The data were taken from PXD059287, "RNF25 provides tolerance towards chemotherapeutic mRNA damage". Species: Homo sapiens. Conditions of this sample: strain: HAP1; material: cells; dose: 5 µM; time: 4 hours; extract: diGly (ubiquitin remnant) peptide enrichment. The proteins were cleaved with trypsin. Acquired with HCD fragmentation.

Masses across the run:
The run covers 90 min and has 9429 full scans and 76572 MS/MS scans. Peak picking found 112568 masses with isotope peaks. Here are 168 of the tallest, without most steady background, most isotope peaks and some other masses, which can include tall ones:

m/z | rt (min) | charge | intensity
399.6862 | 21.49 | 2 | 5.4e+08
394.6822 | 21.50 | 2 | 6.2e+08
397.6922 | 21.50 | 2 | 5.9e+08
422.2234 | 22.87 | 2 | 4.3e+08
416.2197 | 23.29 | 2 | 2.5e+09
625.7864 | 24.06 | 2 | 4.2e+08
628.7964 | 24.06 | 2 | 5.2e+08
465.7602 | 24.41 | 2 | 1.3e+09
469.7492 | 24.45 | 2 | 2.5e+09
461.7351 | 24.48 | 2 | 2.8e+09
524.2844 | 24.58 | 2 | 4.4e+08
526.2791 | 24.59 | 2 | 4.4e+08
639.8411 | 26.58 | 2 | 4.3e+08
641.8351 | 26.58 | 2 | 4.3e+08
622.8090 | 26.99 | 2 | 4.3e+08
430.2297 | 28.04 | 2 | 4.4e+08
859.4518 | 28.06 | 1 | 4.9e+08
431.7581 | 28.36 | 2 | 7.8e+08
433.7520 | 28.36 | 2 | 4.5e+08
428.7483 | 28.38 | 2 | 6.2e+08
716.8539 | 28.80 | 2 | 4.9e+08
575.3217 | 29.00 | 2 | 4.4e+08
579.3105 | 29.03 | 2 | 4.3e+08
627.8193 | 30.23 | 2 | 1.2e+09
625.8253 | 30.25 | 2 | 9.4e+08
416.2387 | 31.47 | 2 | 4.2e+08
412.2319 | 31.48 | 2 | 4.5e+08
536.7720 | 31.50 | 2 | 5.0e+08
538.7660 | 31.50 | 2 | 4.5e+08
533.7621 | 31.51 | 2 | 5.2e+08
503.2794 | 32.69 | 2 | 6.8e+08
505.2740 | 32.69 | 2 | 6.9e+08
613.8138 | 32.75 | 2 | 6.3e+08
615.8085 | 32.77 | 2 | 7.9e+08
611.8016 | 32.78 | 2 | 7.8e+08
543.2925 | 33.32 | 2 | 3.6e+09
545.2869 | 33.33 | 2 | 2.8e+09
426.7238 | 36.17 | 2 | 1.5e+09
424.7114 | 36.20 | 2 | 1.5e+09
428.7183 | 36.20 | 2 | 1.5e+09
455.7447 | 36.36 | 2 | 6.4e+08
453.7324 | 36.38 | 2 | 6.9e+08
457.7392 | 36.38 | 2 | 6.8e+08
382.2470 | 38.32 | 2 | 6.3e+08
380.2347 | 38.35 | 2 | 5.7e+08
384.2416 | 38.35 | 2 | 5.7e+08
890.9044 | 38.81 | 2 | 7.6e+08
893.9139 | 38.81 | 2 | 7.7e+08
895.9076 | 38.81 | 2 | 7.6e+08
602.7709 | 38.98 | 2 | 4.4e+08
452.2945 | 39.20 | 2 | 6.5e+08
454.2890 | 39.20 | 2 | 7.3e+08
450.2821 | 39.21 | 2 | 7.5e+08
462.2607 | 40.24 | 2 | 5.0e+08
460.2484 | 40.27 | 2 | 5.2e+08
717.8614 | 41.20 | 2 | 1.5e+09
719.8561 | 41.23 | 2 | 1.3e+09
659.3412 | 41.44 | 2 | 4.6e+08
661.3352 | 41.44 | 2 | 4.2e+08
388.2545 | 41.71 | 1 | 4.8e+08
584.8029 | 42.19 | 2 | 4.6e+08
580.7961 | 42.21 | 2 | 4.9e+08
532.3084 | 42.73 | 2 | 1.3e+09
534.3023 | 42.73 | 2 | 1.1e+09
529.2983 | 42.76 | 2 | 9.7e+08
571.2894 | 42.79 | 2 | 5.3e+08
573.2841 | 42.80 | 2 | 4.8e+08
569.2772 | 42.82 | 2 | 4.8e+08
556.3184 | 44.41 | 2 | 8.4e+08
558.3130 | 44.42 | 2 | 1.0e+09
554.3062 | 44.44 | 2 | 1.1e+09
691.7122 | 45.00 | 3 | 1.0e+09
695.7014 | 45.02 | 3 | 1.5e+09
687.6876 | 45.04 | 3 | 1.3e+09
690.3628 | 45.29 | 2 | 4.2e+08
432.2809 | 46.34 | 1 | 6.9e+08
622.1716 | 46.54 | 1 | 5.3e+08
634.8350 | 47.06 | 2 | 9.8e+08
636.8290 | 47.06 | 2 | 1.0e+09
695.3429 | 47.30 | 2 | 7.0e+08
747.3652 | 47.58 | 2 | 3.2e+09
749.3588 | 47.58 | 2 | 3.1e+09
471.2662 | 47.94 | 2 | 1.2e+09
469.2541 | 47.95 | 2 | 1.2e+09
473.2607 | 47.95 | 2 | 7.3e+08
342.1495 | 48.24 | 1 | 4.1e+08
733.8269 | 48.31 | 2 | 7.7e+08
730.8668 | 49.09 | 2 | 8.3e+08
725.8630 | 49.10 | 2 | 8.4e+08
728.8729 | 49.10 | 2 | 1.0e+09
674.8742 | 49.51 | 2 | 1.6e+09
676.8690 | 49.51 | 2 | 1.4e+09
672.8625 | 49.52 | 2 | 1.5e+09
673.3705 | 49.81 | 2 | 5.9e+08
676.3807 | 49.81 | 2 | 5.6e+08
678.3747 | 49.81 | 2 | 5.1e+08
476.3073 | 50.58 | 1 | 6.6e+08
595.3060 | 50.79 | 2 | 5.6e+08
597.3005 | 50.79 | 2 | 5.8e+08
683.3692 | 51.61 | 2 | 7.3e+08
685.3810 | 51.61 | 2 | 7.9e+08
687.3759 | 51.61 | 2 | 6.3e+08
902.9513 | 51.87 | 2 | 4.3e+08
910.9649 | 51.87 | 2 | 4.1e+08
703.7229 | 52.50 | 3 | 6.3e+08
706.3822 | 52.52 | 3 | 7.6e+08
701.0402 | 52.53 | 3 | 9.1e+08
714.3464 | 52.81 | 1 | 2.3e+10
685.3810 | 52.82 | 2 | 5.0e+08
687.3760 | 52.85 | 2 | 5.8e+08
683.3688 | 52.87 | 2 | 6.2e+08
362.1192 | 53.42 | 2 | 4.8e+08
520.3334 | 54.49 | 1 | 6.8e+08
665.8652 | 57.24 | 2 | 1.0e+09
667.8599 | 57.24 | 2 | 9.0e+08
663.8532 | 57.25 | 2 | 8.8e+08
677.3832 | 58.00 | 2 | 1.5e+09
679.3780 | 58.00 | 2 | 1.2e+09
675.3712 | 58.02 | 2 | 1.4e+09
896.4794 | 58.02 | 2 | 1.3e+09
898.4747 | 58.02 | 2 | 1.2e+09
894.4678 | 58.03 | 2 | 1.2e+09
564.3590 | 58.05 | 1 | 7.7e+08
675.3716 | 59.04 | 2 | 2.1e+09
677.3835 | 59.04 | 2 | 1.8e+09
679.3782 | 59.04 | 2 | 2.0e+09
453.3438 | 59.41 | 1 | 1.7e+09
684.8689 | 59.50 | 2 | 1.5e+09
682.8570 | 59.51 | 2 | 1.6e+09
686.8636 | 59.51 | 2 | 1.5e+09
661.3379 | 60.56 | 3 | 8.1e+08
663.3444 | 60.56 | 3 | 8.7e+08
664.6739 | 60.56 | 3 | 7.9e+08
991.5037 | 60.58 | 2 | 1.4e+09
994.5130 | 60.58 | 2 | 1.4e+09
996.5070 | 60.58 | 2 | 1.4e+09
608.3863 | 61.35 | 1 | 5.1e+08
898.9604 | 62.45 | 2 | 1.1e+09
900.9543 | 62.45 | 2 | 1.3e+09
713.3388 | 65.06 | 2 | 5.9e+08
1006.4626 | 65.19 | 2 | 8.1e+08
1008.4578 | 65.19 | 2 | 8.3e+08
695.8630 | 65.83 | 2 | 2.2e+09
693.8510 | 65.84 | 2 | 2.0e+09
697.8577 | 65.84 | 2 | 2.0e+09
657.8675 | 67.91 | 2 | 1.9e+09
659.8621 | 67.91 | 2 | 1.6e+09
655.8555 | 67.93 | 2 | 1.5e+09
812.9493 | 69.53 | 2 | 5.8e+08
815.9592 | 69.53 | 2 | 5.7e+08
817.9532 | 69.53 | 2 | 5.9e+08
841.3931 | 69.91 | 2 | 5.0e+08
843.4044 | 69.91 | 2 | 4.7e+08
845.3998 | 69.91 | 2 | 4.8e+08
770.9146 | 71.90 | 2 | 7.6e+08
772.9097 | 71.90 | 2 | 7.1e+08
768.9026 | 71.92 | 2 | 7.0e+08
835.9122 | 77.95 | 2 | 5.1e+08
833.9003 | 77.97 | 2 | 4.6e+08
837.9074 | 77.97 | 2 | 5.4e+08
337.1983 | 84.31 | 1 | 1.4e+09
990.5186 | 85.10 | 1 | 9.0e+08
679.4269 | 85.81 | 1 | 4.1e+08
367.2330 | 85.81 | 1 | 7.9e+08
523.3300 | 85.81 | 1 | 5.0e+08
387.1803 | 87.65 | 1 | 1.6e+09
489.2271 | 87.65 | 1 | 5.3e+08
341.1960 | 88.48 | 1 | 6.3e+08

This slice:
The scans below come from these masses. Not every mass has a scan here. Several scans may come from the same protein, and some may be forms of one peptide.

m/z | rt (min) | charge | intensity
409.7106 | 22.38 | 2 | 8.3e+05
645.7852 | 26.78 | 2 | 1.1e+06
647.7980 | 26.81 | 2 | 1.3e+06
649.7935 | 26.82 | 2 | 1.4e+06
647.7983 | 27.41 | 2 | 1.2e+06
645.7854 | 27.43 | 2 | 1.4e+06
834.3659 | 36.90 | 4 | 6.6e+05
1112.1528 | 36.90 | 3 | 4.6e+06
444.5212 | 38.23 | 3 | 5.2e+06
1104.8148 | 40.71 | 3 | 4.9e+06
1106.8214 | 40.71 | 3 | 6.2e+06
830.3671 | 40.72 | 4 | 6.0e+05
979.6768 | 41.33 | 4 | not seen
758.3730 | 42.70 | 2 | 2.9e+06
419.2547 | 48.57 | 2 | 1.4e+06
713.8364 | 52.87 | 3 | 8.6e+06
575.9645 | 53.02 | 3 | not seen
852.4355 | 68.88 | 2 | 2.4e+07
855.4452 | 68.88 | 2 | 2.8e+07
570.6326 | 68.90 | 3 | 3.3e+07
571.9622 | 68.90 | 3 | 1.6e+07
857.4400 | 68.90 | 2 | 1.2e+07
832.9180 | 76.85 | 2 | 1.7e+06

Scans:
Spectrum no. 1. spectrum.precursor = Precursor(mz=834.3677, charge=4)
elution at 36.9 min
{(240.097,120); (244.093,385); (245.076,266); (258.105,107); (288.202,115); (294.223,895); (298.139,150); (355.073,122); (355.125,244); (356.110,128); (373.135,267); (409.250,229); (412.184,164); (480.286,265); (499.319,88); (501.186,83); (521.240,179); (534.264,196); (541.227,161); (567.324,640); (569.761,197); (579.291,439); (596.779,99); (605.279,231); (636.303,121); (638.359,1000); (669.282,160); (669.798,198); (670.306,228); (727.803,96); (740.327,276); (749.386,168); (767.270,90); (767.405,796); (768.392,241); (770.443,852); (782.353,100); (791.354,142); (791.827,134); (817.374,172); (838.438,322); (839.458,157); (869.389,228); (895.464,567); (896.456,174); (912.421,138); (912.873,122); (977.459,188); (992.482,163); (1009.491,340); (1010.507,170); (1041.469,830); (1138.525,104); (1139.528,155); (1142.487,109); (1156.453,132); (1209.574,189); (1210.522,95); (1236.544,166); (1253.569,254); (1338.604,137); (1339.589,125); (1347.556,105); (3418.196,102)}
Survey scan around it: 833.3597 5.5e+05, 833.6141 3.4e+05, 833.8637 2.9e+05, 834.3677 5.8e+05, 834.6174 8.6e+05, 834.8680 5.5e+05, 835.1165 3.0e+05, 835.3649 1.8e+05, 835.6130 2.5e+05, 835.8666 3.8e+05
Interpreted peaks: 244.093 = int EN | 245.076 = int DE | 294.223 = y2 | 298.139 = int AEP | 355.125 = int ENE-H2O | 373.135 = int ENE | 409.250 = y3 | 412.184 = int PAEN | 480.286 = y4 | 521.240 = b10 2+ | 541.227 = int PAENE | 567.324 = y5 | 569.761 = b11 2+ | 605.279 = b12 2+ | 638.359 = y6 | 669.282 = int PAENEQ | 669.798 = b13 2+ | 670.306 = b13 2+ isotope | 749.386 = y7-H2O | 767.405 = y7 | 782.353 = b15-H2O 2+ | 791.354 = b15 2+ | 838.438 = y8 | 895.464 = y9 | 912.421 = b9 | 912.873 = b17 2+ | 992.482 = y10-NH3 | 1009.491 = y10 | 1041.469 = b10 | 1138.525 = b11 | 1209.574 = b12 | 1236.544 = y12-NH3 | 1253.569 = y12 | 1338.604 = b13
ID: TAM[Oxidation]STPHVAEPAENEQDEQDENGAEASADLR[Label:13C(6)] [0.98]

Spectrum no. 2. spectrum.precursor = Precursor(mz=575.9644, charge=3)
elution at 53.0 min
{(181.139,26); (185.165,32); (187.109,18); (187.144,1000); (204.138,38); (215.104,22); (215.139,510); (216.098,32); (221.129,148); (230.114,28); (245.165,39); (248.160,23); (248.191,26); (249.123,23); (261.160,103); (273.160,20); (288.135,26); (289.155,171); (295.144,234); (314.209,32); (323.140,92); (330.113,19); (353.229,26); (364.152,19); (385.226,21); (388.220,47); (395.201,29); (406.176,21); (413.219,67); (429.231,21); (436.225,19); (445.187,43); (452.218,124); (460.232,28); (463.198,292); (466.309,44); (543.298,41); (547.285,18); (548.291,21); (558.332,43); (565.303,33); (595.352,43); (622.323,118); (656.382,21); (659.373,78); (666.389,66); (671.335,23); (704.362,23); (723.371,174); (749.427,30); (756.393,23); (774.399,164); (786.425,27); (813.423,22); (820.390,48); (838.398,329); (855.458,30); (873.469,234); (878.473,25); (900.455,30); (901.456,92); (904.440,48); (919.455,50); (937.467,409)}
Interpreted peaks: 181.139 = y1 | 230.114 = b2 | 353.229 = y3 | 466.309 = y4 | 595.352 = y5 | 666.389 = y6 | 671.335 = b6 | 749.427 = y7-CH4SO | 813.423 = y7 | 878.473 = y8-CH4SO
ID: TQEQLALEM[Oxidation]AELTAR[Label:13C(6)] [0.80]; else another sequence or form [0.20]

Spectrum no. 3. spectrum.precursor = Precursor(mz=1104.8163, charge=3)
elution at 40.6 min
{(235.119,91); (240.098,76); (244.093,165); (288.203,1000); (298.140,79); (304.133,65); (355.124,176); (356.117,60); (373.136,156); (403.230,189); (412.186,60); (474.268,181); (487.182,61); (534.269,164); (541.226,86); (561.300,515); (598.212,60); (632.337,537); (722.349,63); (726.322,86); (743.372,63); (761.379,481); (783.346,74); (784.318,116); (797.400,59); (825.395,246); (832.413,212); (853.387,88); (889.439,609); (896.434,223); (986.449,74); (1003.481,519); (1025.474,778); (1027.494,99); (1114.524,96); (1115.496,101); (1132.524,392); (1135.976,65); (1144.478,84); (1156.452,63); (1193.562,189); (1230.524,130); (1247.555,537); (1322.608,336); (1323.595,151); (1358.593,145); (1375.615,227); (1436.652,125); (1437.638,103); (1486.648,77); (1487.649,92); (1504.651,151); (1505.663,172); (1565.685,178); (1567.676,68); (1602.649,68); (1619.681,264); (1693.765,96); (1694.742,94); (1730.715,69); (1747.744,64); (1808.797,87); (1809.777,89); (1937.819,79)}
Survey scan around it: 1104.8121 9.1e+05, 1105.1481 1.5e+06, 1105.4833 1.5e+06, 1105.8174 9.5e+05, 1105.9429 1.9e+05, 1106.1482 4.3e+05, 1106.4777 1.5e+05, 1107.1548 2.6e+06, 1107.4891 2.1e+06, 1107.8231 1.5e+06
Interpreted peaks: 235.119 = int PH | 244.093 = int EN | 288.203 = y2 | 298.140 = int AEP | 304.133 = b3 | 355.124 = int ENE-H2O | 373.136 = int ENE | 403.230 = y3 | 412.186 = int PAEN | 474.268 = y4 | 487.182 = int NEQD | 534.269 = int PHVAE | 541.226 = int PAENE | 561.300 = y5 | 632.337 = y6 | 726.322 = b7 | 743.372 = y7-H2O | 761.379 = y7 | 783.346 = b15 2+ | 797.400 = a8 | 825.395 = b8 | 832.413 = y8 | 889.439 = y9 | 896.434 = b9 | 986.449 = y10-NH3 | 1003.481 = y10 | 1025.474 = b10 | 1114.524 = y11-H2O | 1115.496 = y11-NH3 | 1132.524 = y11 | 1135.976 = y21-NH3 2+ | 1144.478 = y21 2+ | 1193.562 = b12 | 1230.524 = y12-NH3 | 1247.555 = y12 | 1322.608 = b13 | 1358.593 = y13-NH3 | 1375.615 = y13 | 1436.652 = b14 | 1486.648 = y14-H2O | 1487.649 = y14-H2O isotope | 1504.651 = y14 | 1505.663 = y14 isotope | 1565.685 = b15 | 1602.649 = y15-NH3 | 1619.681 = y15 | 1693.765 = b16 | 1730.715 = y16-NH3 | 1747.744 = y16 | 1808.797 = b17 | 1937.819 = b18
ID: TAMSTPHVAEPAENEQDEQDENGAEASADLR [0.99]

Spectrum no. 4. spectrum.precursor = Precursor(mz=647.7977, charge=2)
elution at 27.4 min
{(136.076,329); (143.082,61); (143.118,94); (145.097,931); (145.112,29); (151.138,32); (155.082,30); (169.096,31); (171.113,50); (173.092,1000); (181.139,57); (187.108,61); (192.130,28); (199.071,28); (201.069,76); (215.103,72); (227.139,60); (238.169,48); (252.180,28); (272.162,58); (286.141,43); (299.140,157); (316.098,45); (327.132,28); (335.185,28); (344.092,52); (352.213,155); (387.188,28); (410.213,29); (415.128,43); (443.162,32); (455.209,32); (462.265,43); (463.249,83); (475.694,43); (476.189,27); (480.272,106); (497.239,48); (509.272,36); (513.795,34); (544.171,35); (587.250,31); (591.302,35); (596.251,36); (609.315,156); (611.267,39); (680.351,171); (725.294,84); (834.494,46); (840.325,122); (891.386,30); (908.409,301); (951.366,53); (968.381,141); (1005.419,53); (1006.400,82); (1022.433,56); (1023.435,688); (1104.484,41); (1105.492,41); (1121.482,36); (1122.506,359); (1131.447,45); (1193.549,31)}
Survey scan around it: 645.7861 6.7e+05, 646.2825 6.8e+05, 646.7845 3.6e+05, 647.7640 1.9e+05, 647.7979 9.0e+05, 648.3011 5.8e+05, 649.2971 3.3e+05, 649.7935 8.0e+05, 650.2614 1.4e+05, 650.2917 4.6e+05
Interpreted peaks: 143.118 = int AV-CO | 145.097 = a2 | 151.138 = y1 | 155.082 = b2-H2O | 171.113 = int AV | 173.092 = b2 | 187.108 = int VD-CO | 215.103 = int VD | 238.169 = y2 | 272.162 = b3 | 286.141 = int AVD | 316.098 = int DC[+125.0477]-CO | 335.185 = y3-NH3 | 344.092 = int DC[+125.0477] | 352.213 = y3 | 387.188 = b4 | 415.128 = int DC[+125.0477]A | 443.162 = int VDC[+125.0477] | 462.265 = y4-H2O | 463.249 = y4-NH3 | 480.272 = y4 | 544.171 = int DC[+125.0477]AE | 591.302 = y5-H2O | 609.315 = y5 | 680.351 = y6 | 891.386 = y7-NH3 | 908.409 = y7 | 1005.419 = y8-H2O | 1006.400 = y8-NH3 | 1023.435 = y8 | 1104.484 = y9-H2O | 1105.492 = y9-H2O isotope | 1122.506 = y9 | 1193.549 = y10
ID: TAVDC[+125.0477]AEQNSK[+4.0251] [0.90]

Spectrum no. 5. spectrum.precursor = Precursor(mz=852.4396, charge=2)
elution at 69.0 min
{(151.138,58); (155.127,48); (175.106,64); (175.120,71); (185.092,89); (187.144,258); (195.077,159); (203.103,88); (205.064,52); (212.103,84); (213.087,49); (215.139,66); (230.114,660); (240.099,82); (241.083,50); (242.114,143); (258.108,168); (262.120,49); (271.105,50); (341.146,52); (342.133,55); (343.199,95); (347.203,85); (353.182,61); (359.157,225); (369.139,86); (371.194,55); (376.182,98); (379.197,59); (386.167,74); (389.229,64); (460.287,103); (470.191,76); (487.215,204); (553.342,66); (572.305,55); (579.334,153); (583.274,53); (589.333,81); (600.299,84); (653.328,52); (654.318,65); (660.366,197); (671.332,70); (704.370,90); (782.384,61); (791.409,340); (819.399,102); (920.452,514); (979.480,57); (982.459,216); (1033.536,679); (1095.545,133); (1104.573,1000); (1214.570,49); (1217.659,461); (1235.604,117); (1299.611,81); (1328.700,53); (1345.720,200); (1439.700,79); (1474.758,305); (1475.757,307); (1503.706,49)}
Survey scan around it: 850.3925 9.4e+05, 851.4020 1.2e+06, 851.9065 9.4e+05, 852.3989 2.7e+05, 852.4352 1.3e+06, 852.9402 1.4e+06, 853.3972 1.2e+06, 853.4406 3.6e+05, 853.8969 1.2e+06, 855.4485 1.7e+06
Interpreted peaks: 175.120 = y1 | 187.144 = int LT-CO | 212.103 = b2-H2O | 213.087 = b2-NH3 | 215.139 = int LT | 230.114 = b2 | 240.099 = int QE-H2O | 258.108 = int QE | 341.146 = b3-H2O | 342.133 = b3-NH3 | 347.203 = y3 | 353.182 = int EQL-H2O | 359.157 = b3 | 371.194 = int EQL | 386.167 = int QEQ | 460.287 = y4 | 470.191 = b4-NH3 | 487.215 = b4 | 572.305 = y5-NH3 | 583.274 = b5-NH3 | 589.333 = y5 | 600.299 = b5 | 653.328 = b6-H2O | 654.318 = b6-NH3 | 660.366 = y6 | 671.332 = b6 | 791.409 = y7 | 920.452 = y8 | 1033.536 = y9 | 1104.573 = y10 | 1217.659 = y11 | 1328.700 = y12-NH3 | 1345.720 = y12 | 1474.758 = y13 | 1475.757 = y13 isotope
ID: TQEQLALEMAELTAR [0.99]

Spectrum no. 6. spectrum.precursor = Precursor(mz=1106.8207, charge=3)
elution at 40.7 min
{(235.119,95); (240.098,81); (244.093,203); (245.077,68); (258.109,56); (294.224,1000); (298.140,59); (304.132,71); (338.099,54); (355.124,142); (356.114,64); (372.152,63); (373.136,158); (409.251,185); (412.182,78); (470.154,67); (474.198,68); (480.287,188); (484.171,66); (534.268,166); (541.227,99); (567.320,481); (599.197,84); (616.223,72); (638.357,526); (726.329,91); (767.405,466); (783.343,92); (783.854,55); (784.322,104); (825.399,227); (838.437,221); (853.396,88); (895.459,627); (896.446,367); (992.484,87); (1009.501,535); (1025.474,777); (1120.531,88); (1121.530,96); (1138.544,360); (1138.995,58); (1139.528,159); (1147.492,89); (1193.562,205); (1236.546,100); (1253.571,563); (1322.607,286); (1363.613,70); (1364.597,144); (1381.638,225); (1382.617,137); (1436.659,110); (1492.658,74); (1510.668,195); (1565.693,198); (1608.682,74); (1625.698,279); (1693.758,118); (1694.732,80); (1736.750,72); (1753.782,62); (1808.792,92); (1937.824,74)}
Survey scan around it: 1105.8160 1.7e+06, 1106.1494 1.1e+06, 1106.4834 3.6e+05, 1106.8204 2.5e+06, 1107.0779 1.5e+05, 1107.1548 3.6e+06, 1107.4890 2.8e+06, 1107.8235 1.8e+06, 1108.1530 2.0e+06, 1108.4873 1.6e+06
Against scan 3, this peptide measures about 6.01 Da heavier. Recurring here: scan 3's b12, b13, b14, b15, b15 2+, b16, b17 and b18. Shifted by that mass: scan 3's y2 to 294.224, y3 to 409.251, y4 to 480.287, y5 to 567.320, y6 to 638.357.
Interpreted peaks: 235.119 = int PH | 240.098 = int EQ-H2O | 244.093 = int EN | 245.077 = int DE | 258.109 = int EQ | 294.224 = y2 | 298.140 = int AEP | 304.132 = b3 | 355.124 = int ENE-H2O | 372.152 = int NEQ | 373.136 = int ENE | 409.251 = y3 | 412.182 = int PAEN | 474.198 = b5-H2O | 480.287 = y4 | 534.268 = int PHVAE | 541.227 = int PAENE | 567.320 = y5 | 638.357 = y6 | 726.329 = b7 | 767.405 = y7 | 783.343 = b15 2+ | 825.399 = b8 | 838.437 = y8 | 895.459 = y9 | 992.484 = y10-NH3 | 1009.501 = y10 | 1025.474 = b10 | 1120.531 = y11-H2O | 1121.530 = y11-H2O isotope | 1138.544 = y11 | 1147.492 = y21 2+ | 1193.562 = b12 | 1236.546 = y12-NH3 | 1253.571 = y12 | 1322.607 = b13 | 1363.613 = y13-H2O | 1364.597 = y13-NH3 | 1381.638 = y13 | 1436.659 = b14 | 1492.658 = y14-H2O | 1510.668 = y14 | 1565.693 = b15 | 1608.682 = y15-NH3 | 1625.698 = y15 | 1693.758 = b16 | 1808.792 = b17 | 1937.824 = b18
ID: TAMSTPHVAEPAENEQDEQDENGAEASADLR[Label:13C(6)] [0.99]

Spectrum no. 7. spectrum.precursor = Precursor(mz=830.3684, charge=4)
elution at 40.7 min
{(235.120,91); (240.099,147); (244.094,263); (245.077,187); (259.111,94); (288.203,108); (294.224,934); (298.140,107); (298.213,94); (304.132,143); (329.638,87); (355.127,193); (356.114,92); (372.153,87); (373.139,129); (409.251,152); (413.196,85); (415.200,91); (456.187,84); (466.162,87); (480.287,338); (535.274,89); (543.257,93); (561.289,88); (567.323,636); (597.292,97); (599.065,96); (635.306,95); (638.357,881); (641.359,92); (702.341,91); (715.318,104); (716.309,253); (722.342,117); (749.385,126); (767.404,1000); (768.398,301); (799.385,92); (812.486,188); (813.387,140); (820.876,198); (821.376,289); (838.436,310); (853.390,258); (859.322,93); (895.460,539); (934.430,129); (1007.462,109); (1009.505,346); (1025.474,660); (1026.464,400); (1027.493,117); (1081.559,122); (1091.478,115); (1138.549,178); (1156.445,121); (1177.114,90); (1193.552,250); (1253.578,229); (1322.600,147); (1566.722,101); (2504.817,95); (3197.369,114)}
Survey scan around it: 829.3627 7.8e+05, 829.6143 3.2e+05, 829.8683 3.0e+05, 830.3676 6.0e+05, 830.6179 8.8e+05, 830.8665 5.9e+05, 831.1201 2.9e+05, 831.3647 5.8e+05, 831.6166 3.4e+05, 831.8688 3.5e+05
Same neutral mass as scan 6, at another charge and at about the same time. Recurring here: scan 6's y5, y6, y7, y8, y9, y10, y11 and y12.
Interpreted peaks: 235.120 = int PH | 244.094 = int EN | 245.077 = int DE | 294.224 = y2 | 298.140 = int AEP | 304.132 = b3 | 355.127 = int ENE-H2O | 372.153 = int NEQ | 373.139 = int ENE | 409.251 = y3 | 413.196 = b8 2+ | 480.287 = y4 | 567.323 = y5 | 597.292 = b12 2+ | 638.357 = y6 | 749.385 = y7-H2O | 767.404 = y7 | 838.436 = y8 | 895.460 = y9 | 1007.462 = b10-H2O | 1009.505 = y10 | 1025.474 = b10 | 1138.549 = y11 | 1193.552 = b12 | 1253.578 = y12 | 1322.600 = b13
ID: TAMSTPHVAEPAENEQDEQDENGAEASADLR[Label:13C(6)] [0.99]

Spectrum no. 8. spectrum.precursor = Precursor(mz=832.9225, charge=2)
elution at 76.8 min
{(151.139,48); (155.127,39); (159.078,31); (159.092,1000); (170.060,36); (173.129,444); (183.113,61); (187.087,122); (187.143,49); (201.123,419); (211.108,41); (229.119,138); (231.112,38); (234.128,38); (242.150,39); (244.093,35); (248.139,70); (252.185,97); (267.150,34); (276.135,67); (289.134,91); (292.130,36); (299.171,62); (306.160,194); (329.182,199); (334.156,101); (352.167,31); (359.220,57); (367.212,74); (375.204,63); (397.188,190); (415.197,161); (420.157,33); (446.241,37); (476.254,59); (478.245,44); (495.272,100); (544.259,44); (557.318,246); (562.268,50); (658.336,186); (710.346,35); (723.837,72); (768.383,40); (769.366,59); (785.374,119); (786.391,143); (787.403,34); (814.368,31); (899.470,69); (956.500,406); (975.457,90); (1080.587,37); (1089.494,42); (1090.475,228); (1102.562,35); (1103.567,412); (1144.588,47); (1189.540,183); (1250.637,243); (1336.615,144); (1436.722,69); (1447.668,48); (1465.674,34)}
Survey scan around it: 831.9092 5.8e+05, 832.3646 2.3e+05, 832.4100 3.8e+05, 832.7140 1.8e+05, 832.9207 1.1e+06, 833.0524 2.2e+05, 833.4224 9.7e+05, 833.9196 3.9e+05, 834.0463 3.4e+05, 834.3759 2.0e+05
Interpreted peaks: 151.139 = y1 | 159.092 = imm. W | 201.123 = a2 | 211.108 = b2-H2O | 229.119 = b2 | 242.150 = int LQ | 244.093 = int QD | 252.185 = y2 | 292.130 = int QY | 299.171 = int GLQ | 306.160 = int WF-CO | 334.156 = int WF | 352.167 = int FFG | 367.212 = y3 | 397.188 = b3-H2O | 415.197 = b3 | 446.241 = int FGLQ | 478.245 = y4-NH3 | 495.272 = y4 | 544.259 = b4-H2O | 562.268 = b4 | 658.336 = y5 | 710.346 = y11-NH3 2+ | 769.366 = y6-NH3 | 786.391 = y6 | 899.470 = y7 | 956.500 = y8 | 1103.567 = y9 | 1250.637 = y10 | 1436.722 = y11
ID: EVWFFGLQYQDTK[Label:2H(4)] [0.99]

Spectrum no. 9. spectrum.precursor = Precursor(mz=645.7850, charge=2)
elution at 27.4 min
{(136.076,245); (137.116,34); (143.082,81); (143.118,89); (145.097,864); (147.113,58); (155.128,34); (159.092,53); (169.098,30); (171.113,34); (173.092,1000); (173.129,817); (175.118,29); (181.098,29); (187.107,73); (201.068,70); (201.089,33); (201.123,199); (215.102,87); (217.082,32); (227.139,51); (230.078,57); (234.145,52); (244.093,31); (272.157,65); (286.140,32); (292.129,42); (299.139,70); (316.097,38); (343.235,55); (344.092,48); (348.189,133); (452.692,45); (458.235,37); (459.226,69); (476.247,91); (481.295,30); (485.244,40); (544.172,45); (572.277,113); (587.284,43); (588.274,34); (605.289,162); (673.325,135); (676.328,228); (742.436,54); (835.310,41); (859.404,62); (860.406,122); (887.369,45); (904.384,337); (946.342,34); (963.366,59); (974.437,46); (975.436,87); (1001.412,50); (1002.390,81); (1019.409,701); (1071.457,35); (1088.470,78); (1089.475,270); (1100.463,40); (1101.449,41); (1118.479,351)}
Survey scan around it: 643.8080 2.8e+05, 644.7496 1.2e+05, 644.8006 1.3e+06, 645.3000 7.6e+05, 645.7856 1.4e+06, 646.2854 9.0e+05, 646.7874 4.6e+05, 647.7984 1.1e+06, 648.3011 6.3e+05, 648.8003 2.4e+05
Against scan 4, this peptide measures about 4.03 Da lighter. The peaks in common include that scan's b2. Moved by the same mass: scan 4's y1 to 147.113, y2 to 234.145, y3 to 348.189, y4 to 476.247, y5 to 605.289.
Interpreted peaks: 143.118 = int AV-CO | 145.097 = a2 | 147.113 = y1 | 171.113 = int AV | 173.092 = b2 | 187.107 = int VD-CO | 201.089 = int AE | 215.102 = int VD | 234.145 = y2 | 286.140 = int AVD | 316.097 = int DC[+125.0477]-CO | 344.092 = int DC[+125.0477] | 348.189 = y3 | 452.692 = y7 2+ | 458.235 = y4-H2O | 476.247 = y4 | 544.172 = int DC[+125.0477]AE | 587.284 = y5-H2O | 605.289 = y5 | 676.328 = y6 | 904.384 = y7 | 1002.390 = y8-NH3 | 1019.409 = y8 | 1100.463 = y9-H2O | 1101.449 = y9-NH3 | 1118.479 = y9
ID: TAVDC[+125.0477]AEQNSK [0.90]

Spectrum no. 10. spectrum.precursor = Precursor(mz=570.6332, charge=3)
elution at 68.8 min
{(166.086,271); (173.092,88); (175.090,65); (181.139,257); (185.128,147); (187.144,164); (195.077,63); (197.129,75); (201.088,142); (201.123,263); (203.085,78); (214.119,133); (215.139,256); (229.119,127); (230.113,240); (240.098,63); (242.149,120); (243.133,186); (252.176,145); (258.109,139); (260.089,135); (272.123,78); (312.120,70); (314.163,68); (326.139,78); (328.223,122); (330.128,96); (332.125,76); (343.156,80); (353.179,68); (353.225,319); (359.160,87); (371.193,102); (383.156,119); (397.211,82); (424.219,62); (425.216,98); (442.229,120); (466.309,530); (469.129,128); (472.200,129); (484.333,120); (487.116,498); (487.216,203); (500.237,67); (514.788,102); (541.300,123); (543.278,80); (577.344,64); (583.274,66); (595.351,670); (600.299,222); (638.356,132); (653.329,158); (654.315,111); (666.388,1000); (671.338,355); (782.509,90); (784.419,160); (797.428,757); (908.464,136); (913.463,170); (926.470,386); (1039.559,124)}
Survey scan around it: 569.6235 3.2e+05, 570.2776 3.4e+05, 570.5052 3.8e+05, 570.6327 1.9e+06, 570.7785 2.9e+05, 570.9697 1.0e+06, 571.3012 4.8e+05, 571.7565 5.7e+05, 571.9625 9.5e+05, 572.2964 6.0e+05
Against scan 5, the neutral mass is about 6.01 Da heavier. Recurring here: that scan's b2, b3, b4, b5 and b6. Moved by the same mass: scan 5's y1 to 181.139, y3 to 353.225, y4 to 466.309, y5 to 595.351, y6 to 666.388.
Interpreted peaks: 173.092 = int TA | 175.090 = int MA-CO | 181.139 = y1 | 185.128 = int LA | 187.144 = int LT-CO | 197.129 = int LT-H2O | 201.088 = int AE | 203.085 = int MA | 215.139 = int LT | 230.113 = b2 | 240.098 = int QE-H2O | 242.149 = int QL | 243.133 = int LE | 252.176 = y2 | 258.109 = int QE | 353.179 = int EQL-H2O | 353.225 = y3 | 359.160 = b3 | 371.193 = int EQL | 442.229 = int EQLA | 466.309 = y4 | 487.216 = b4 | 577.344 = y5-H2O | 583.274 = b5-NH3 | 595.351 = y5 | 600.299 = b5 | 653.329 = b6-H2O | 654.315 = b6-NH3 | 666.388 = y6 | 671.338 = b6 | 784.419 = b7 | 797.428 = y7 | 908.464 = y8-H2O | 913.463 = b8 | 926.470 = y8 | 1039.559 = y9
ID: TQEQLALEMAELTAR[Label:13C(6)] [0.99]

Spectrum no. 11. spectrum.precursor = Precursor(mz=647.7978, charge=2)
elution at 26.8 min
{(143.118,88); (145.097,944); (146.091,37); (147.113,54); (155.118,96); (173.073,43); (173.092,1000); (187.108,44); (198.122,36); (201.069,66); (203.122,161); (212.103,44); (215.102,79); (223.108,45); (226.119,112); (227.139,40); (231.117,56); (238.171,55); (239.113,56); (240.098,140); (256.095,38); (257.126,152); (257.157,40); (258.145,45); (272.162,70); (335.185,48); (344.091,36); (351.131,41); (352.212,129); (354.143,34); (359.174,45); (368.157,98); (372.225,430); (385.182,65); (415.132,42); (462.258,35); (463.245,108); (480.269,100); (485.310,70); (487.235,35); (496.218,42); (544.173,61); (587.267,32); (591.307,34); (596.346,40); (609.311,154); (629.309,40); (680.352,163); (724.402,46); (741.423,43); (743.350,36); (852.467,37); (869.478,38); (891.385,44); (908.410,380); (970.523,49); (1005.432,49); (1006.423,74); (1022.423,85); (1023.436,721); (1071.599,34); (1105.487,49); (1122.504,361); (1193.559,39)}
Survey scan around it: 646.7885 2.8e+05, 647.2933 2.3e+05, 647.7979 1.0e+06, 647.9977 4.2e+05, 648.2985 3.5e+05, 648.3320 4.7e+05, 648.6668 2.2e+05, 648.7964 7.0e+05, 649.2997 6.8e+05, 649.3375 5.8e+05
The same precursor as scan 4. Recurring here: that scan's y3, y4, y5, y6, y7, y8, y9 and y10.
Interpreted peaks: 145.097 = a2 | 173.092 = b2 | 187.108 = int VD-CO | 215.102 = int VD | 238.171 = y2 | 272.162 = b3 | 335.185 = y3-NH3 | 344.091 = int DC[+125.0477] | 352.212 = y3 | 415.132 = int DC[+125.0477]A | 462.258 = y4-H2O | 463.245 = y4-NH3 | 480.269 = y4 | 544.173 = int DC[+125.0477]AE | 591.307 = y5-H2O | 609.311 = y5 | 680.352 = y6 | 891.385 = y7-NH3 | 908.410 = y7 | 1005.432 = y8-H2O | 1006.423 = y8-NH3 | 1023.436 = y8 | 1105.487 = y9-NH3 | 1122.504 = y9 | 1193.559 = y10
ID: TAVDC[+125.0477]AEQNSK[+4.0251] [0.90]

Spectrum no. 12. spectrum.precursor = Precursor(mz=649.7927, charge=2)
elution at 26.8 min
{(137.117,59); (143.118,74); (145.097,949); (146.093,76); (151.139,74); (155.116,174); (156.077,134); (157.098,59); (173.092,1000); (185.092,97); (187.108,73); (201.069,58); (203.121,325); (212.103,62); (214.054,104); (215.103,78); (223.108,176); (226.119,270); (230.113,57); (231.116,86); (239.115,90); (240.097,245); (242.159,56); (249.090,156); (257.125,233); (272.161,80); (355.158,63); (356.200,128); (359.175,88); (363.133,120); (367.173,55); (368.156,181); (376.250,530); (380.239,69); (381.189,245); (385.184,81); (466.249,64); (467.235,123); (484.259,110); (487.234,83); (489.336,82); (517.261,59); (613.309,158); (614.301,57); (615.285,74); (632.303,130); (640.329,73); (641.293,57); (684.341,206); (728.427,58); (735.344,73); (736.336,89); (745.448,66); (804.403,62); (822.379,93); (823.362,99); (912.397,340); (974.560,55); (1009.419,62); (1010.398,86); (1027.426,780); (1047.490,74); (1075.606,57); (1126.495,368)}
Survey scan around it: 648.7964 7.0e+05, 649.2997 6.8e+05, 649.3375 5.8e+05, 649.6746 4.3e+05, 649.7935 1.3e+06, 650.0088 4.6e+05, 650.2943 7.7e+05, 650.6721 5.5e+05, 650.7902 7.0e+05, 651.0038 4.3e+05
Against scan 9, the neutral mass is about 8.02 Da heavier. Recurring here: scan 9's b2. Shifted by that mass: scan 9's y2 to 242.159, y3 to 356.200, y4 to 484.259, y5 to 613.309, y6 to 684.341.
Interpreted peaks: 137.117 = y1-H2O | 145.097 = a2 | 173.092 = b2 | 187.108 = int VD-CO | 215.103 = int VD | 242.159 = y2 | 272.161 = b3 | 356.200 = y3 | 466.249 = y4-H2O | 467.235 = y4-NH3 | 484.259 = y4 | 613.309 = y5 | 684.341 = y6 | 912.397 = y7 | 1009.419 = y8-H2O | 1010.398 = y8-NH3 | 1027.426 = y8 | 1126.495 = y9
ID: TAVDC[+125.0477]AEQNSK[+8.0142] [0.90]

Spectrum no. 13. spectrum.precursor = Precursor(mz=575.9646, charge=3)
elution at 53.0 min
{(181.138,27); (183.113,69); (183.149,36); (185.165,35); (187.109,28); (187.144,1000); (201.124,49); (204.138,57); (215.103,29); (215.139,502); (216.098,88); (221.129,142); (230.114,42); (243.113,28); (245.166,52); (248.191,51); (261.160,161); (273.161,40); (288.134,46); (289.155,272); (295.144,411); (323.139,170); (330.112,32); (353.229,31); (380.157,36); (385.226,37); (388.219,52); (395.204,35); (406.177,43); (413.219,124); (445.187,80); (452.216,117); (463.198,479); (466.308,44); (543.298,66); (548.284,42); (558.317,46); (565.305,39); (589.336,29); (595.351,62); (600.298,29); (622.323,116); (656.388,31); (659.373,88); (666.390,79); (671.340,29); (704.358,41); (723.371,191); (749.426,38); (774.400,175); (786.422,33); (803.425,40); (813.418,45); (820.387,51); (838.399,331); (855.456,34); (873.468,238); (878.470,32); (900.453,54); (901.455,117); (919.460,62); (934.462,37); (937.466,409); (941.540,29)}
Compared with scan 10, this peptide measures about 15.99 Da heavier. The peaks in common include scan 10's b2, b5, b6, y1, y3, y4, y5 and y6. Shifted by that mass: scan 10's y7 to 813.418.
Interpreted peaks: 181.138 = y1 | 230.114 = b2 | 353.229 = y3 | 466.308 = y4 | 595.351 = y5 | 600.298 = b5 | 666.390 = y6 | 671.340 = b6 | 749.426 = y7-CH4SO | 813.418 = y7 | 878.470 = y8-CH4SO
ID: TQEQLALEM[Oxidation]AELTAR[Label:13C(6)] [0.75]; else another sequence or form [0.25]

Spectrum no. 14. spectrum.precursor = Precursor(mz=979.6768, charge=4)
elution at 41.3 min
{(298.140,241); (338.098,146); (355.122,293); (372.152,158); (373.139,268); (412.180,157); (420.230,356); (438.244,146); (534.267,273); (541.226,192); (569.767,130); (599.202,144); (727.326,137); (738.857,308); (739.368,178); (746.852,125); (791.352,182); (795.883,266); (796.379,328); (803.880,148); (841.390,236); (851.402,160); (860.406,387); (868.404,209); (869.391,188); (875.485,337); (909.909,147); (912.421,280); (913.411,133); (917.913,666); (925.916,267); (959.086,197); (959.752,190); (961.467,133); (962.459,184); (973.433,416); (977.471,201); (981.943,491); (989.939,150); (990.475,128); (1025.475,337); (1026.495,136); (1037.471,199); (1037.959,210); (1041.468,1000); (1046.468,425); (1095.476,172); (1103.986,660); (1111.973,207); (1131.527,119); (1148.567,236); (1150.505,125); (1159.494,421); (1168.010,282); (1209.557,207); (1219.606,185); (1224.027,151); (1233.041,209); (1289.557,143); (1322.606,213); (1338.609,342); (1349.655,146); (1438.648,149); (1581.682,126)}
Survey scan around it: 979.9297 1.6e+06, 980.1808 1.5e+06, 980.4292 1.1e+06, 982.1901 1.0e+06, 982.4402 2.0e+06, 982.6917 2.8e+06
Against scan 1, the neutral mass is about 581.24 Da heavier. The peaks in common include that scan's b9, b10, b11 2+, b12, b13 and b15 2+. Moved by the same mass: that scan's y5 to 1148.567 (y11 here), y6 to 1219.606 (y12 here).
Interpreted peaks: 298.140 = int AEP | 372.152 = int NEQ | 373.139 = int ENE | 420.230 = y4 | 438.244 = y8 2+ | 534.267 = int PHVAE | 541.226 = int PAENE | 569.767 = b11 2+ | 738.857 = y15 2+ | 791.352 = b15 2+ | 795.883 = y16 2+ | 796.379 = y16 2+ isotope | 841.390 = b8 | 851.402 = y17-H2O 2+ | 860.406 = y17 2+ | 875.485 = y8 | 912.421 = b9 | 917.913 = y18 2+ | 959.086 = y27 3+ | 973.433 = y19-NH3 2+ | 977.471 = b10-CH4SO | 981.943 = y19 2+ | 1037.471 = y20-H2O 2+ | 1037.959 = y20-NH3 2+ | 1041.468 = b10 | 1046.468 = y20 2+ | 1095.476 = y21-NH3 2+ | 1103.986 = y21 2+ | 1148.567 = y11 | 1159.494 = y22-NH3 2+ | 1168.010 = y22 2+ | 1209.557 = b12 | 1219.606 = y12 | 1224.027 = y23-NH3 2+ | 1289.557 = y24 2+ | 1338.609 = b13 | 1581.682 = b15
ID: TAM[Oxidation]STPHVAEPAENEQDEQDENGAEASADLRADAMAK [0.98]

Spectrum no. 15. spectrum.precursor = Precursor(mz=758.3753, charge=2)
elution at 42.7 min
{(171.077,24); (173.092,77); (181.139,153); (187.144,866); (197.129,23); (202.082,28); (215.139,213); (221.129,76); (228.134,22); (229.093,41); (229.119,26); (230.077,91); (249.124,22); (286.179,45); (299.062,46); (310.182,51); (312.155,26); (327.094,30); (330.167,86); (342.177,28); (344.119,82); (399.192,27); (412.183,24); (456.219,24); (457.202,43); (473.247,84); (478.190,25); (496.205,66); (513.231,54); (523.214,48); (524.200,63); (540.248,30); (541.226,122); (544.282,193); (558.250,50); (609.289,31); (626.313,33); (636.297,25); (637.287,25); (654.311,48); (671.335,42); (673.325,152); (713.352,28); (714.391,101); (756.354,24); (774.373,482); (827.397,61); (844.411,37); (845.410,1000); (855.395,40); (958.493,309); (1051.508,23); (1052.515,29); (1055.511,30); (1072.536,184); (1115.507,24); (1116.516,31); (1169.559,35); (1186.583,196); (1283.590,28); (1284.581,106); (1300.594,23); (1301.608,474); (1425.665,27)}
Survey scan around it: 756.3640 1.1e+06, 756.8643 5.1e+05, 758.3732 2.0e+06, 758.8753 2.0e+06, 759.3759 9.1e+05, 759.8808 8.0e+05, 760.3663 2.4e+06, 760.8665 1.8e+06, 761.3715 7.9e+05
Interpreted peaks: 173.092 = int AT | 181.139 = y1 | 187.144 = a2 | 197.129 = b2-H2O | 202.082 = int DN-CO | 215.139 = b2 | 228.134 = int NL | 229.093 = int NN | 229.119 = int LD | 230.077 = int DN | 286.179 = int LAT | 310.182 = y2 | 312.155 = b3-H2O | 330.167 = b3 | 342.177 = int NNL | 344.119 = int DNN | 456.219 = y3-NH3 | 457.202 = int LDNN | 473.247 = y3 | 541.226 = b5-NH3 | 544.282 = y4 | 558.250 = b5 | 654.311 = b6-NH3 | 671.335 = b6 | 673.325 = y5 | 774.373 = y6 | 827.397 = y7-H2O | 845.410 = y7 | 958.493 = y8 | 1055.511 = y9-NH3 | 1072.536 = y9 | 1169.559 = y10-NH3 | 1186.583 = y10 | 1283.590 = y11-H2O | 1284.581 = y11-NH3 | 1301.608 = y11
ID: TLDNNLATEAYER[Label:13C(6)] [0.99]

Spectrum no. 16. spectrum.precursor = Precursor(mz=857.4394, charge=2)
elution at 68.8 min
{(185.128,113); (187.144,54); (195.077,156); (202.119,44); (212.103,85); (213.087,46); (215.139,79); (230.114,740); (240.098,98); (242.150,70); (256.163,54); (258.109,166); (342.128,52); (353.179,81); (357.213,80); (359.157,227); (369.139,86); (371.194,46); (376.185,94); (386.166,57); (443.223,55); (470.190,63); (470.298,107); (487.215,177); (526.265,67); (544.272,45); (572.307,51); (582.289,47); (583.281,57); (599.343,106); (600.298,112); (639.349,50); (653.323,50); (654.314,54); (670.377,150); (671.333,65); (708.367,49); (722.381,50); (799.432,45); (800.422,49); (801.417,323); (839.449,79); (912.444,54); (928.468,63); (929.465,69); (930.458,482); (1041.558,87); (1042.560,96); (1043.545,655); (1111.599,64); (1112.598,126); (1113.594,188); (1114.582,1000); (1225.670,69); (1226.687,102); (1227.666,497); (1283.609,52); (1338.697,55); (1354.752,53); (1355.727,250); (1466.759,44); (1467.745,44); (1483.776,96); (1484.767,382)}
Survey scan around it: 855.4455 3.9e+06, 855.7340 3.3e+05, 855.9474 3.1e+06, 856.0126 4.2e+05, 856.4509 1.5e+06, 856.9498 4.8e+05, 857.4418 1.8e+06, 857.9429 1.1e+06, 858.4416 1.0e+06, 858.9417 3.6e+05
Relative to scan 5, the neutral mass is about 10.00 Da heavier. Shared peaks include that scan's b2, b3, b4, b5 and b6. Shifted by that mass: scan 5's y4 to 470.298, y5 to 599.343, y6 to 670.377, y7 to 801.417, y8 to 930.458.
Interpreted peaks: 185.128 = y1 | 187.144 = int LT-CO | 202.119 = a2 | 212.103 = b2-H2O | 213.087 = b2-NH3 | 215.139 = int LT | 230.114 = b2 | 240.098 = int QE-H2O | 242.150 = int QL | 256.163 = y2 | 258.109 = int QE | 342.128 = b3-NH3 | 357.213 = y3 | 359.157 = b3 | 371.194 = int EQL | 386.166 = int QEQ | 470.190 = b4-NH3 | 470.298 = y4 | 487.215 = b4 | 572.307 = a5 | 582.289 = b5-H2O | 599.343 = y5 | 600.298 = b5 | 653.323 = b6-H2O | 654.314 = b6-NH3 | 670.377 = y6 | 671.333 = b6 | 801.417 = y7 | 912.444 = y8-H2O | 930.458 = y8 | 1043.545 = y9 | 1114.582 = y10 | 1227.666 = y11 | 1338.697 = y12-NH3 | 1355.727 = y12 | 1466.759 = y13-H2O | 1467.745 = y13-NH3 | 1484.767 = y13
ID: TQEQLALEMAELTAR[Label:13C(6)15N(4)] [0.99]

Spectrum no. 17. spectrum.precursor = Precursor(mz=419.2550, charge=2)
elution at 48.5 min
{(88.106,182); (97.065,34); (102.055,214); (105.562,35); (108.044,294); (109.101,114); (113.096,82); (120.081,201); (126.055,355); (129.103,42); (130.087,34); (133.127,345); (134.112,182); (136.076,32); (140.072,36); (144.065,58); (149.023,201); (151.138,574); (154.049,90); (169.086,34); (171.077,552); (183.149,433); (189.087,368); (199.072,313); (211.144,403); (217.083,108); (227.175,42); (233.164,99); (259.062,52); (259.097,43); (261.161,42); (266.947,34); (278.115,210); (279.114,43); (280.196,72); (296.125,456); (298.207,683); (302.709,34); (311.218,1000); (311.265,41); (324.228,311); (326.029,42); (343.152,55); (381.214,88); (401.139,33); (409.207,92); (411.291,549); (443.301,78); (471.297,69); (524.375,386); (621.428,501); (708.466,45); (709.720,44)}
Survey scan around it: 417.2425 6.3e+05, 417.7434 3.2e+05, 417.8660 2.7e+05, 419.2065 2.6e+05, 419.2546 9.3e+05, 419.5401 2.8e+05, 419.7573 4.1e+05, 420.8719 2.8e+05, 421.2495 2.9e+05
Interpreted peaks: 102.055 = a1 | 120.081 = imm. F | 133.127 = y1-H2O | 134.112 = y1-NH3 | 151.138 = y1 | 183.149 = int PL-CO | 189.087 = a2 | 199.072 = b2-H2O | 211.144 = int PL | 217.083 = b2 | 227.175 = int LL | 233.164 = int LF-CO | 261.161 = int LF | 280.196 = y2-H2O | 296.125 = b3-H2O | 298.207 = y2 | 311.218 = y5 2+ | 324.228 = int PLL | 409.207 = b4-H2O | 411.291 = y3 | 471.297 = int PLLF | 524.375 = y4 | 621.428 = y5 | 708.466 = y6
ID: ESPLLFK[Label:2H(4)] [0.99]

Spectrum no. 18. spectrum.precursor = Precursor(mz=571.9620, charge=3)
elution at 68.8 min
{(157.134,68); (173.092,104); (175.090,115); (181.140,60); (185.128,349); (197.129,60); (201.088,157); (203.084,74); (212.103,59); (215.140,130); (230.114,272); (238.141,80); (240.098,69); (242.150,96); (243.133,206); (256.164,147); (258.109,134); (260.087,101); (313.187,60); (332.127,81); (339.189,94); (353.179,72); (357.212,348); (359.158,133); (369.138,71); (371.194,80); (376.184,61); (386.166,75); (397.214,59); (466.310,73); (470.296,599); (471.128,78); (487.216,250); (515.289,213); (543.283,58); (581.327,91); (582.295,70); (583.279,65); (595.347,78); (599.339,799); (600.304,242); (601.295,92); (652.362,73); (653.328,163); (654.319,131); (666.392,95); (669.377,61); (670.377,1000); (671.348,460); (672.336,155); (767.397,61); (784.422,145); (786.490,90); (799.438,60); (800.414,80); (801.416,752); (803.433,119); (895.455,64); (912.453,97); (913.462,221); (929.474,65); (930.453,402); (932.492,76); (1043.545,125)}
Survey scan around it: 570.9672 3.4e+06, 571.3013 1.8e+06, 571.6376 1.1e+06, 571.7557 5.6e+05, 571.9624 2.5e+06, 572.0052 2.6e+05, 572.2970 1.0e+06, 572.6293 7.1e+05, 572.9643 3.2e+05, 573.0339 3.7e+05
The same neutral mass as scan 16, at another charge and at about the same time. Recurring here: scan 16's y2, y3, y4, y5, y6, y7, y8 and y9.
Interpreted peaks: 173.092 = int TA | 175.090 = int MA-CO | 185.128 = y1 | 197.129 = int LT-H2O | 201.088 = int AE | 203.084 = int MA | 212.103 = b2-H2O | 215.140 = int LT | 230.114 = b2 | 240.098 = int QE-H2O | 242.150 = int QL | 243.133 = int LE | 256.164 = y2 | 258.109 = int QE | 313.187 = int QLA | 332.127 = int EMA | 357.212 = y3 | 359.158 = b3 | 371.194 = int EQL | 386.166 = int QEQ | 470.296 = y4 | 487.216 = b4 | 581.327 = y5-H2O | 582.295 = b5-H2O | 599.339 = y5 | 600.304 = b5 | 652.362 = y6-H2O | 653.328 = b6-H2O | 670.377 = y6 | 767.397 = b7-NH3 | 784.422 = b7 | 801.416 = y7 | 895.455 = b8-H2O | 912.453 = y8-H2O | 913.462 = b8 | 930.453 = y8 | 1043.545 = y9
ID: TQEQLALEMAELTAR[Label:13C(6)15N(4)] [0.99]

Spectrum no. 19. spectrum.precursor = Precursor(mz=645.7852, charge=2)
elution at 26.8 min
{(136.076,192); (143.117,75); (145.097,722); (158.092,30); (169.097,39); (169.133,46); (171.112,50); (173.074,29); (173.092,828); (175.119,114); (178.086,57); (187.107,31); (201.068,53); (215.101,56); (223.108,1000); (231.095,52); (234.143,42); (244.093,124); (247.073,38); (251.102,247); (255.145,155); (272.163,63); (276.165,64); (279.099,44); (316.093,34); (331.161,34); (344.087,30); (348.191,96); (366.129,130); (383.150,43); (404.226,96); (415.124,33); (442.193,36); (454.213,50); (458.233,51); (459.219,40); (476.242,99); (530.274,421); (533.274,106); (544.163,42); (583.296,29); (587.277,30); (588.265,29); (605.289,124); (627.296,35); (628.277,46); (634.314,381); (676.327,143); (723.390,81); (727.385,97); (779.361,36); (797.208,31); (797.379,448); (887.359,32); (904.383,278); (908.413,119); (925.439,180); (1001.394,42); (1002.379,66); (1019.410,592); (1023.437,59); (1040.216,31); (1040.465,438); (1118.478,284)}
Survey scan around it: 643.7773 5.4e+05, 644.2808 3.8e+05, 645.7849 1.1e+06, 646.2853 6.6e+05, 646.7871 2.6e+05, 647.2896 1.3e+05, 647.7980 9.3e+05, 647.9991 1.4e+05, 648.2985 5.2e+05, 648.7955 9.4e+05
Same precursor as scan 9. Recurring here: scan 9's y2, y3, y4, y5, y6, y7, y8 and y9.
Interpreted peaks: 145.097 = a2 | 173.092 = b2 | 234.143 = y2 | 272.163 = b3 | 331.161 = y3-NH3 | 348.191 = y3 | 458.233 = y4-H2O | 459.219 = y4-NH3 | 476.242 = y4 | 587.277 = y5-H2O | 588.265 = y5-NH3 | 605.289 = y5 | 676.327 = y6 | 887.359 = y7-NH3 | 904.383 = y7 | 1001.394 = y8-H2O | 1002.379 = y8-NH3 | 1019.410 = y8 | 1118.478 = y9
ID: TAVDC[+125.0477]AEQNSK [0.90]

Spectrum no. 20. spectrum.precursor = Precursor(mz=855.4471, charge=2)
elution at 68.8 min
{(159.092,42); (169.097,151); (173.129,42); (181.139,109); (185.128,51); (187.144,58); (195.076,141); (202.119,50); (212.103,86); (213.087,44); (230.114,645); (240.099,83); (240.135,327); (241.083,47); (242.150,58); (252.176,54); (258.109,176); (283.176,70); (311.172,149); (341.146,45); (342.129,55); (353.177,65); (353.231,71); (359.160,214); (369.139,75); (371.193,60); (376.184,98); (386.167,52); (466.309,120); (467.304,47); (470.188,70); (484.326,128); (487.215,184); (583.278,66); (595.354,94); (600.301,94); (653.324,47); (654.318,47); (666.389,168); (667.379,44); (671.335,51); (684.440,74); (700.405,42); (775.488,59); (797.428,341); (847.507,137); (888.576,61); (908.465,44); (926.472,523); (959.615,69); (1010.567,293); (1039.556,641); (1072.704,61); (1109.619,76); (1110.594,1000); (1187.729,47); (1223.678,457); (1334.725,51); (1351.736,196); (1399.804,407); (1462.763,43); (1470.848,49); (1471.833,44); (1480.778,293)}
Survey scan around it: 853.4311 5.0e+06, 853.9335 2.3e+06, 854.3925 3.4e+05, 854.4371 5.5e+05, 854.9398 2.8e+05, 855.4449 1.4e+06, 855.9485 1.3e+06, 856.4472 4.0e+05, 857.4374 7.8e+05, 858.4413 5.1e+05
Same neutral mass as scan 10, at another charge and at about the same time. The peaks in common include that scan's y1, y2, y4, y5, y6, y7, y8 and y9.
Interpreted peaks: 181.139 = y1 | 185.128 = int LA | 202.119 = a2 | 212.103 = b2-H2O | 213.087 = b2-NH3 | 230.114 = b2 | 240.099 = int QE-H2O | 242.150 = int QL | 252.176 = y2 | 258.109 = int QE | 341.146 = b3-H2O | 342.129 = b3-NH3 | 359.160 = b3 | 371.193 = int EQL | 386.167 = int QEQ | 466.309 = y4 | 470.188 = b4-NH3 | 487.215 = b4 | 583.278 = b5-NH3 | 595.354 = y5 | 600.301 = b5 | 653.324 = b6-H2O | 666.389 = y6 | 671.335 = b6 | 797.428 = y7 | 908.465 = y8-H2O | 926.472 = y8 | 1039.556 = y9 | 1110.594 = y10 | 1223.678 = y11 | 1351.736 = y12 | 1462.763 = y13-H2O | 1480.778 = y13
ID: TQEQLALEMAELTAR[Label:13C(6)] [0.99]

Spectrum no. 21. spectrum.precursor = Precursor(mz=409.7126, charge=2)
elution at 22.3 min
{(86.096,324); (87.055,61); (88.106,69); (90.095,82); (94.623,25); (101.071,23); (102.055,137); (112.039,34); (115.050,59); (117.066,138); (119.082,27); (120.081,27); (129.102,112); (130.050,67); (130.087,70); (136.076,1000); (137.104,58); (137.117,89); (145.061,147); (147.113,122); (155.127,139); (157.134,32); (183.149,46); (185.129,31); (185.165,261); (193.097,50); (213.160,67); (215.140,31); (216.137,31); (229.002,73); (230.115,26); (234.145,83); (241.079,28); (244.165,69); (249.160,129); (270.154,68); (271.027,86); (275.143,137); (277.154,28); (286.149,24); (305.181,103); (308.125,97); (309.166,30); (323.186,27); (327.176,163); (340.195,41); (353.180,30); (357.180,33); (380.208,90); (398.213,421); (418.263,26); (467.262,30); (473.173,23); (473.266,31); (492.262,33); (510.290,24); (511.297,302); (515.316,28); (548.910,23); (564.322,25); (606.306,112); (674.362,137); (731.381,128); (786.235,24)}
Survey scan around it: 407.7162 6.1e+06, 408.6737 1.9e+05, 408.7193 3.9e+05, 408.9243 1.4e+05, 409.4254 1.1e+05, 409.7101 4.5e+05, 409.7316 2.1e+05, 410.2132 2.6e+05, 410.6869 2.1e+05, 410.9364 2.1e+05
Interpreted peaks: 86.096 = imm. L/I | 117.066 = a2 | 136.076 = imm. Y | 137.117 = y1-H2O | 145.061 = b2 | 155.127 = y1 | 157.134 = int LA-CO | 185.129 = int LA | 249.160 = int YL-CO | 270.154 = y2 | 277.154 = int YL | 308.125 = b3 | 309.166 = y3-H2O | 327.176 = y3 | 357.180 = int LAGD | 398.213 = y4 | 511.297 = y5 | 674.362 = y6 | 731.381 = y7
ID: SGYLAGDK[Label:13C(6)15N(2)] [0.99]

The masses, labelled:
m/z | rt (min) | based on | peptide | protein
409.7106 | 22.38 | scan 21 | SGYLAGDK[Label:13C(6)15N(2)] | MSN
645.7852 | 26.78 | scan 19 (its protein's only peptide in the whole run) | TAVDC[+125.0477]AEQNSK | ANKRD27 (rests on one peptide)
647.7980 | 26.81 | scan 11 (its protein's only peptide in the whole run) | TAVDC[+125.0477]AEQNSK[+4.0251] | ANKRD27 (rests on one peptide)
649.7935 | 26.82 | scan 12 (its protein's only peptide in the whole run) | TAVDC[+125.0477]AEQNSK[+8.0142] | ANKRD27 (rests on one peptide)
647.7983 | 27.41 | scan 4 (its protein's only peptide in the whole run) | TAVDC[+125.0477]AEQNSK[+4.0251] | ANKRD27 (rests on one peptide)
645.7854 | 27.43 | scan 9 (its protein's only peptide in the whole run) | TAVDC[+125.0477]AEQNSK | ANKRD27 (rests on one peptide)
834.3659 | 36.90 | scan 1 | TAM[Oxidation]STPHVAEPAENEQDEQDENGAEASADLR[Label:13C(6)] | MSN
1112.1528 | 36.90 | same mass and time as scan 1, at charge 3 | TAM[Oxidation]STPHVAEPAENEQDEQDENGAEASADLR[Label:13C(6)] | MSN
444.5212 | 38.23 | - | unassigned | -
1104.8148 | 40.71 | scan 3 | TAMSTPHVAEPAENEQDEQDENGAEASADLR | MSN
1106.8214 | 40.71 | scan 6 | TAMSTPHVAEPAENEQDEQDENGAEASADLR[Label:13C(6)] | MSN
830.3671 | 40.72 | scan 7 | TAMSTPHVAEPAENEQDEQDENGAEASADLR[Label:13C(6)] | MSN
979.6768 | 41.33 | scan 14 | TAM[Oxidation]STPHVAEPAENEQDEQDENGAEASADLRADAMAK | MSN
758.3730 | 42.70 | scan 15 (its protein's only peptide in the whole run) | TLDNNLATEAYER[Label:13C(6)] | CDC42BPA (rests on one peptide)
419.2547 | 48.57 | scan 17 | ESPLLFK[Label:2H(4)] | MSN
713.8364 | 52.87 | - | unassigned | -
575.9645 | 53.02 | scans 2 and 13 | TQEQLALEM[Oxidation]AELTAR[Label:13C(6)] (uncertain) | MSN, if the peptide is right
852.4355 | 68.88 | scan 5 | TQEQLALEMAELTAR | MSN
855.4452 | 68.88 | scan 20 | TQEQLALEMAELTAR[Label:13C(6)] | MSN
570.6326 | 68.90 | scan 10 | TQEQLALEMAELTAR[Label:13C(6)] | MSN
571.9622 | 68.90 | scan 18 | TQEQLALEMAELTAR[Label:13C(6)15N(4)] | MSN
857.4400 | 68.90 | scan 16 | TQEQLALEMAELTAR[Label:13C(6)15N(4)] | MSN
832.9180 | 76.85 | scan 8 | EVWFFGLQYQDTK[Label:2H(4)] | MSN

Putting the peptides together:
- Scans 1, 3, 5, 6, 7, 8, 10, 14, 16, 17, 18, 20 and 21: 6 peptides of Moesin (MSN, P26038). These scans cover residues 41-53, 73-79, 144-151, 413-427 and 465-501 of its 577 residues. Scans 2 and 13 may belong here too.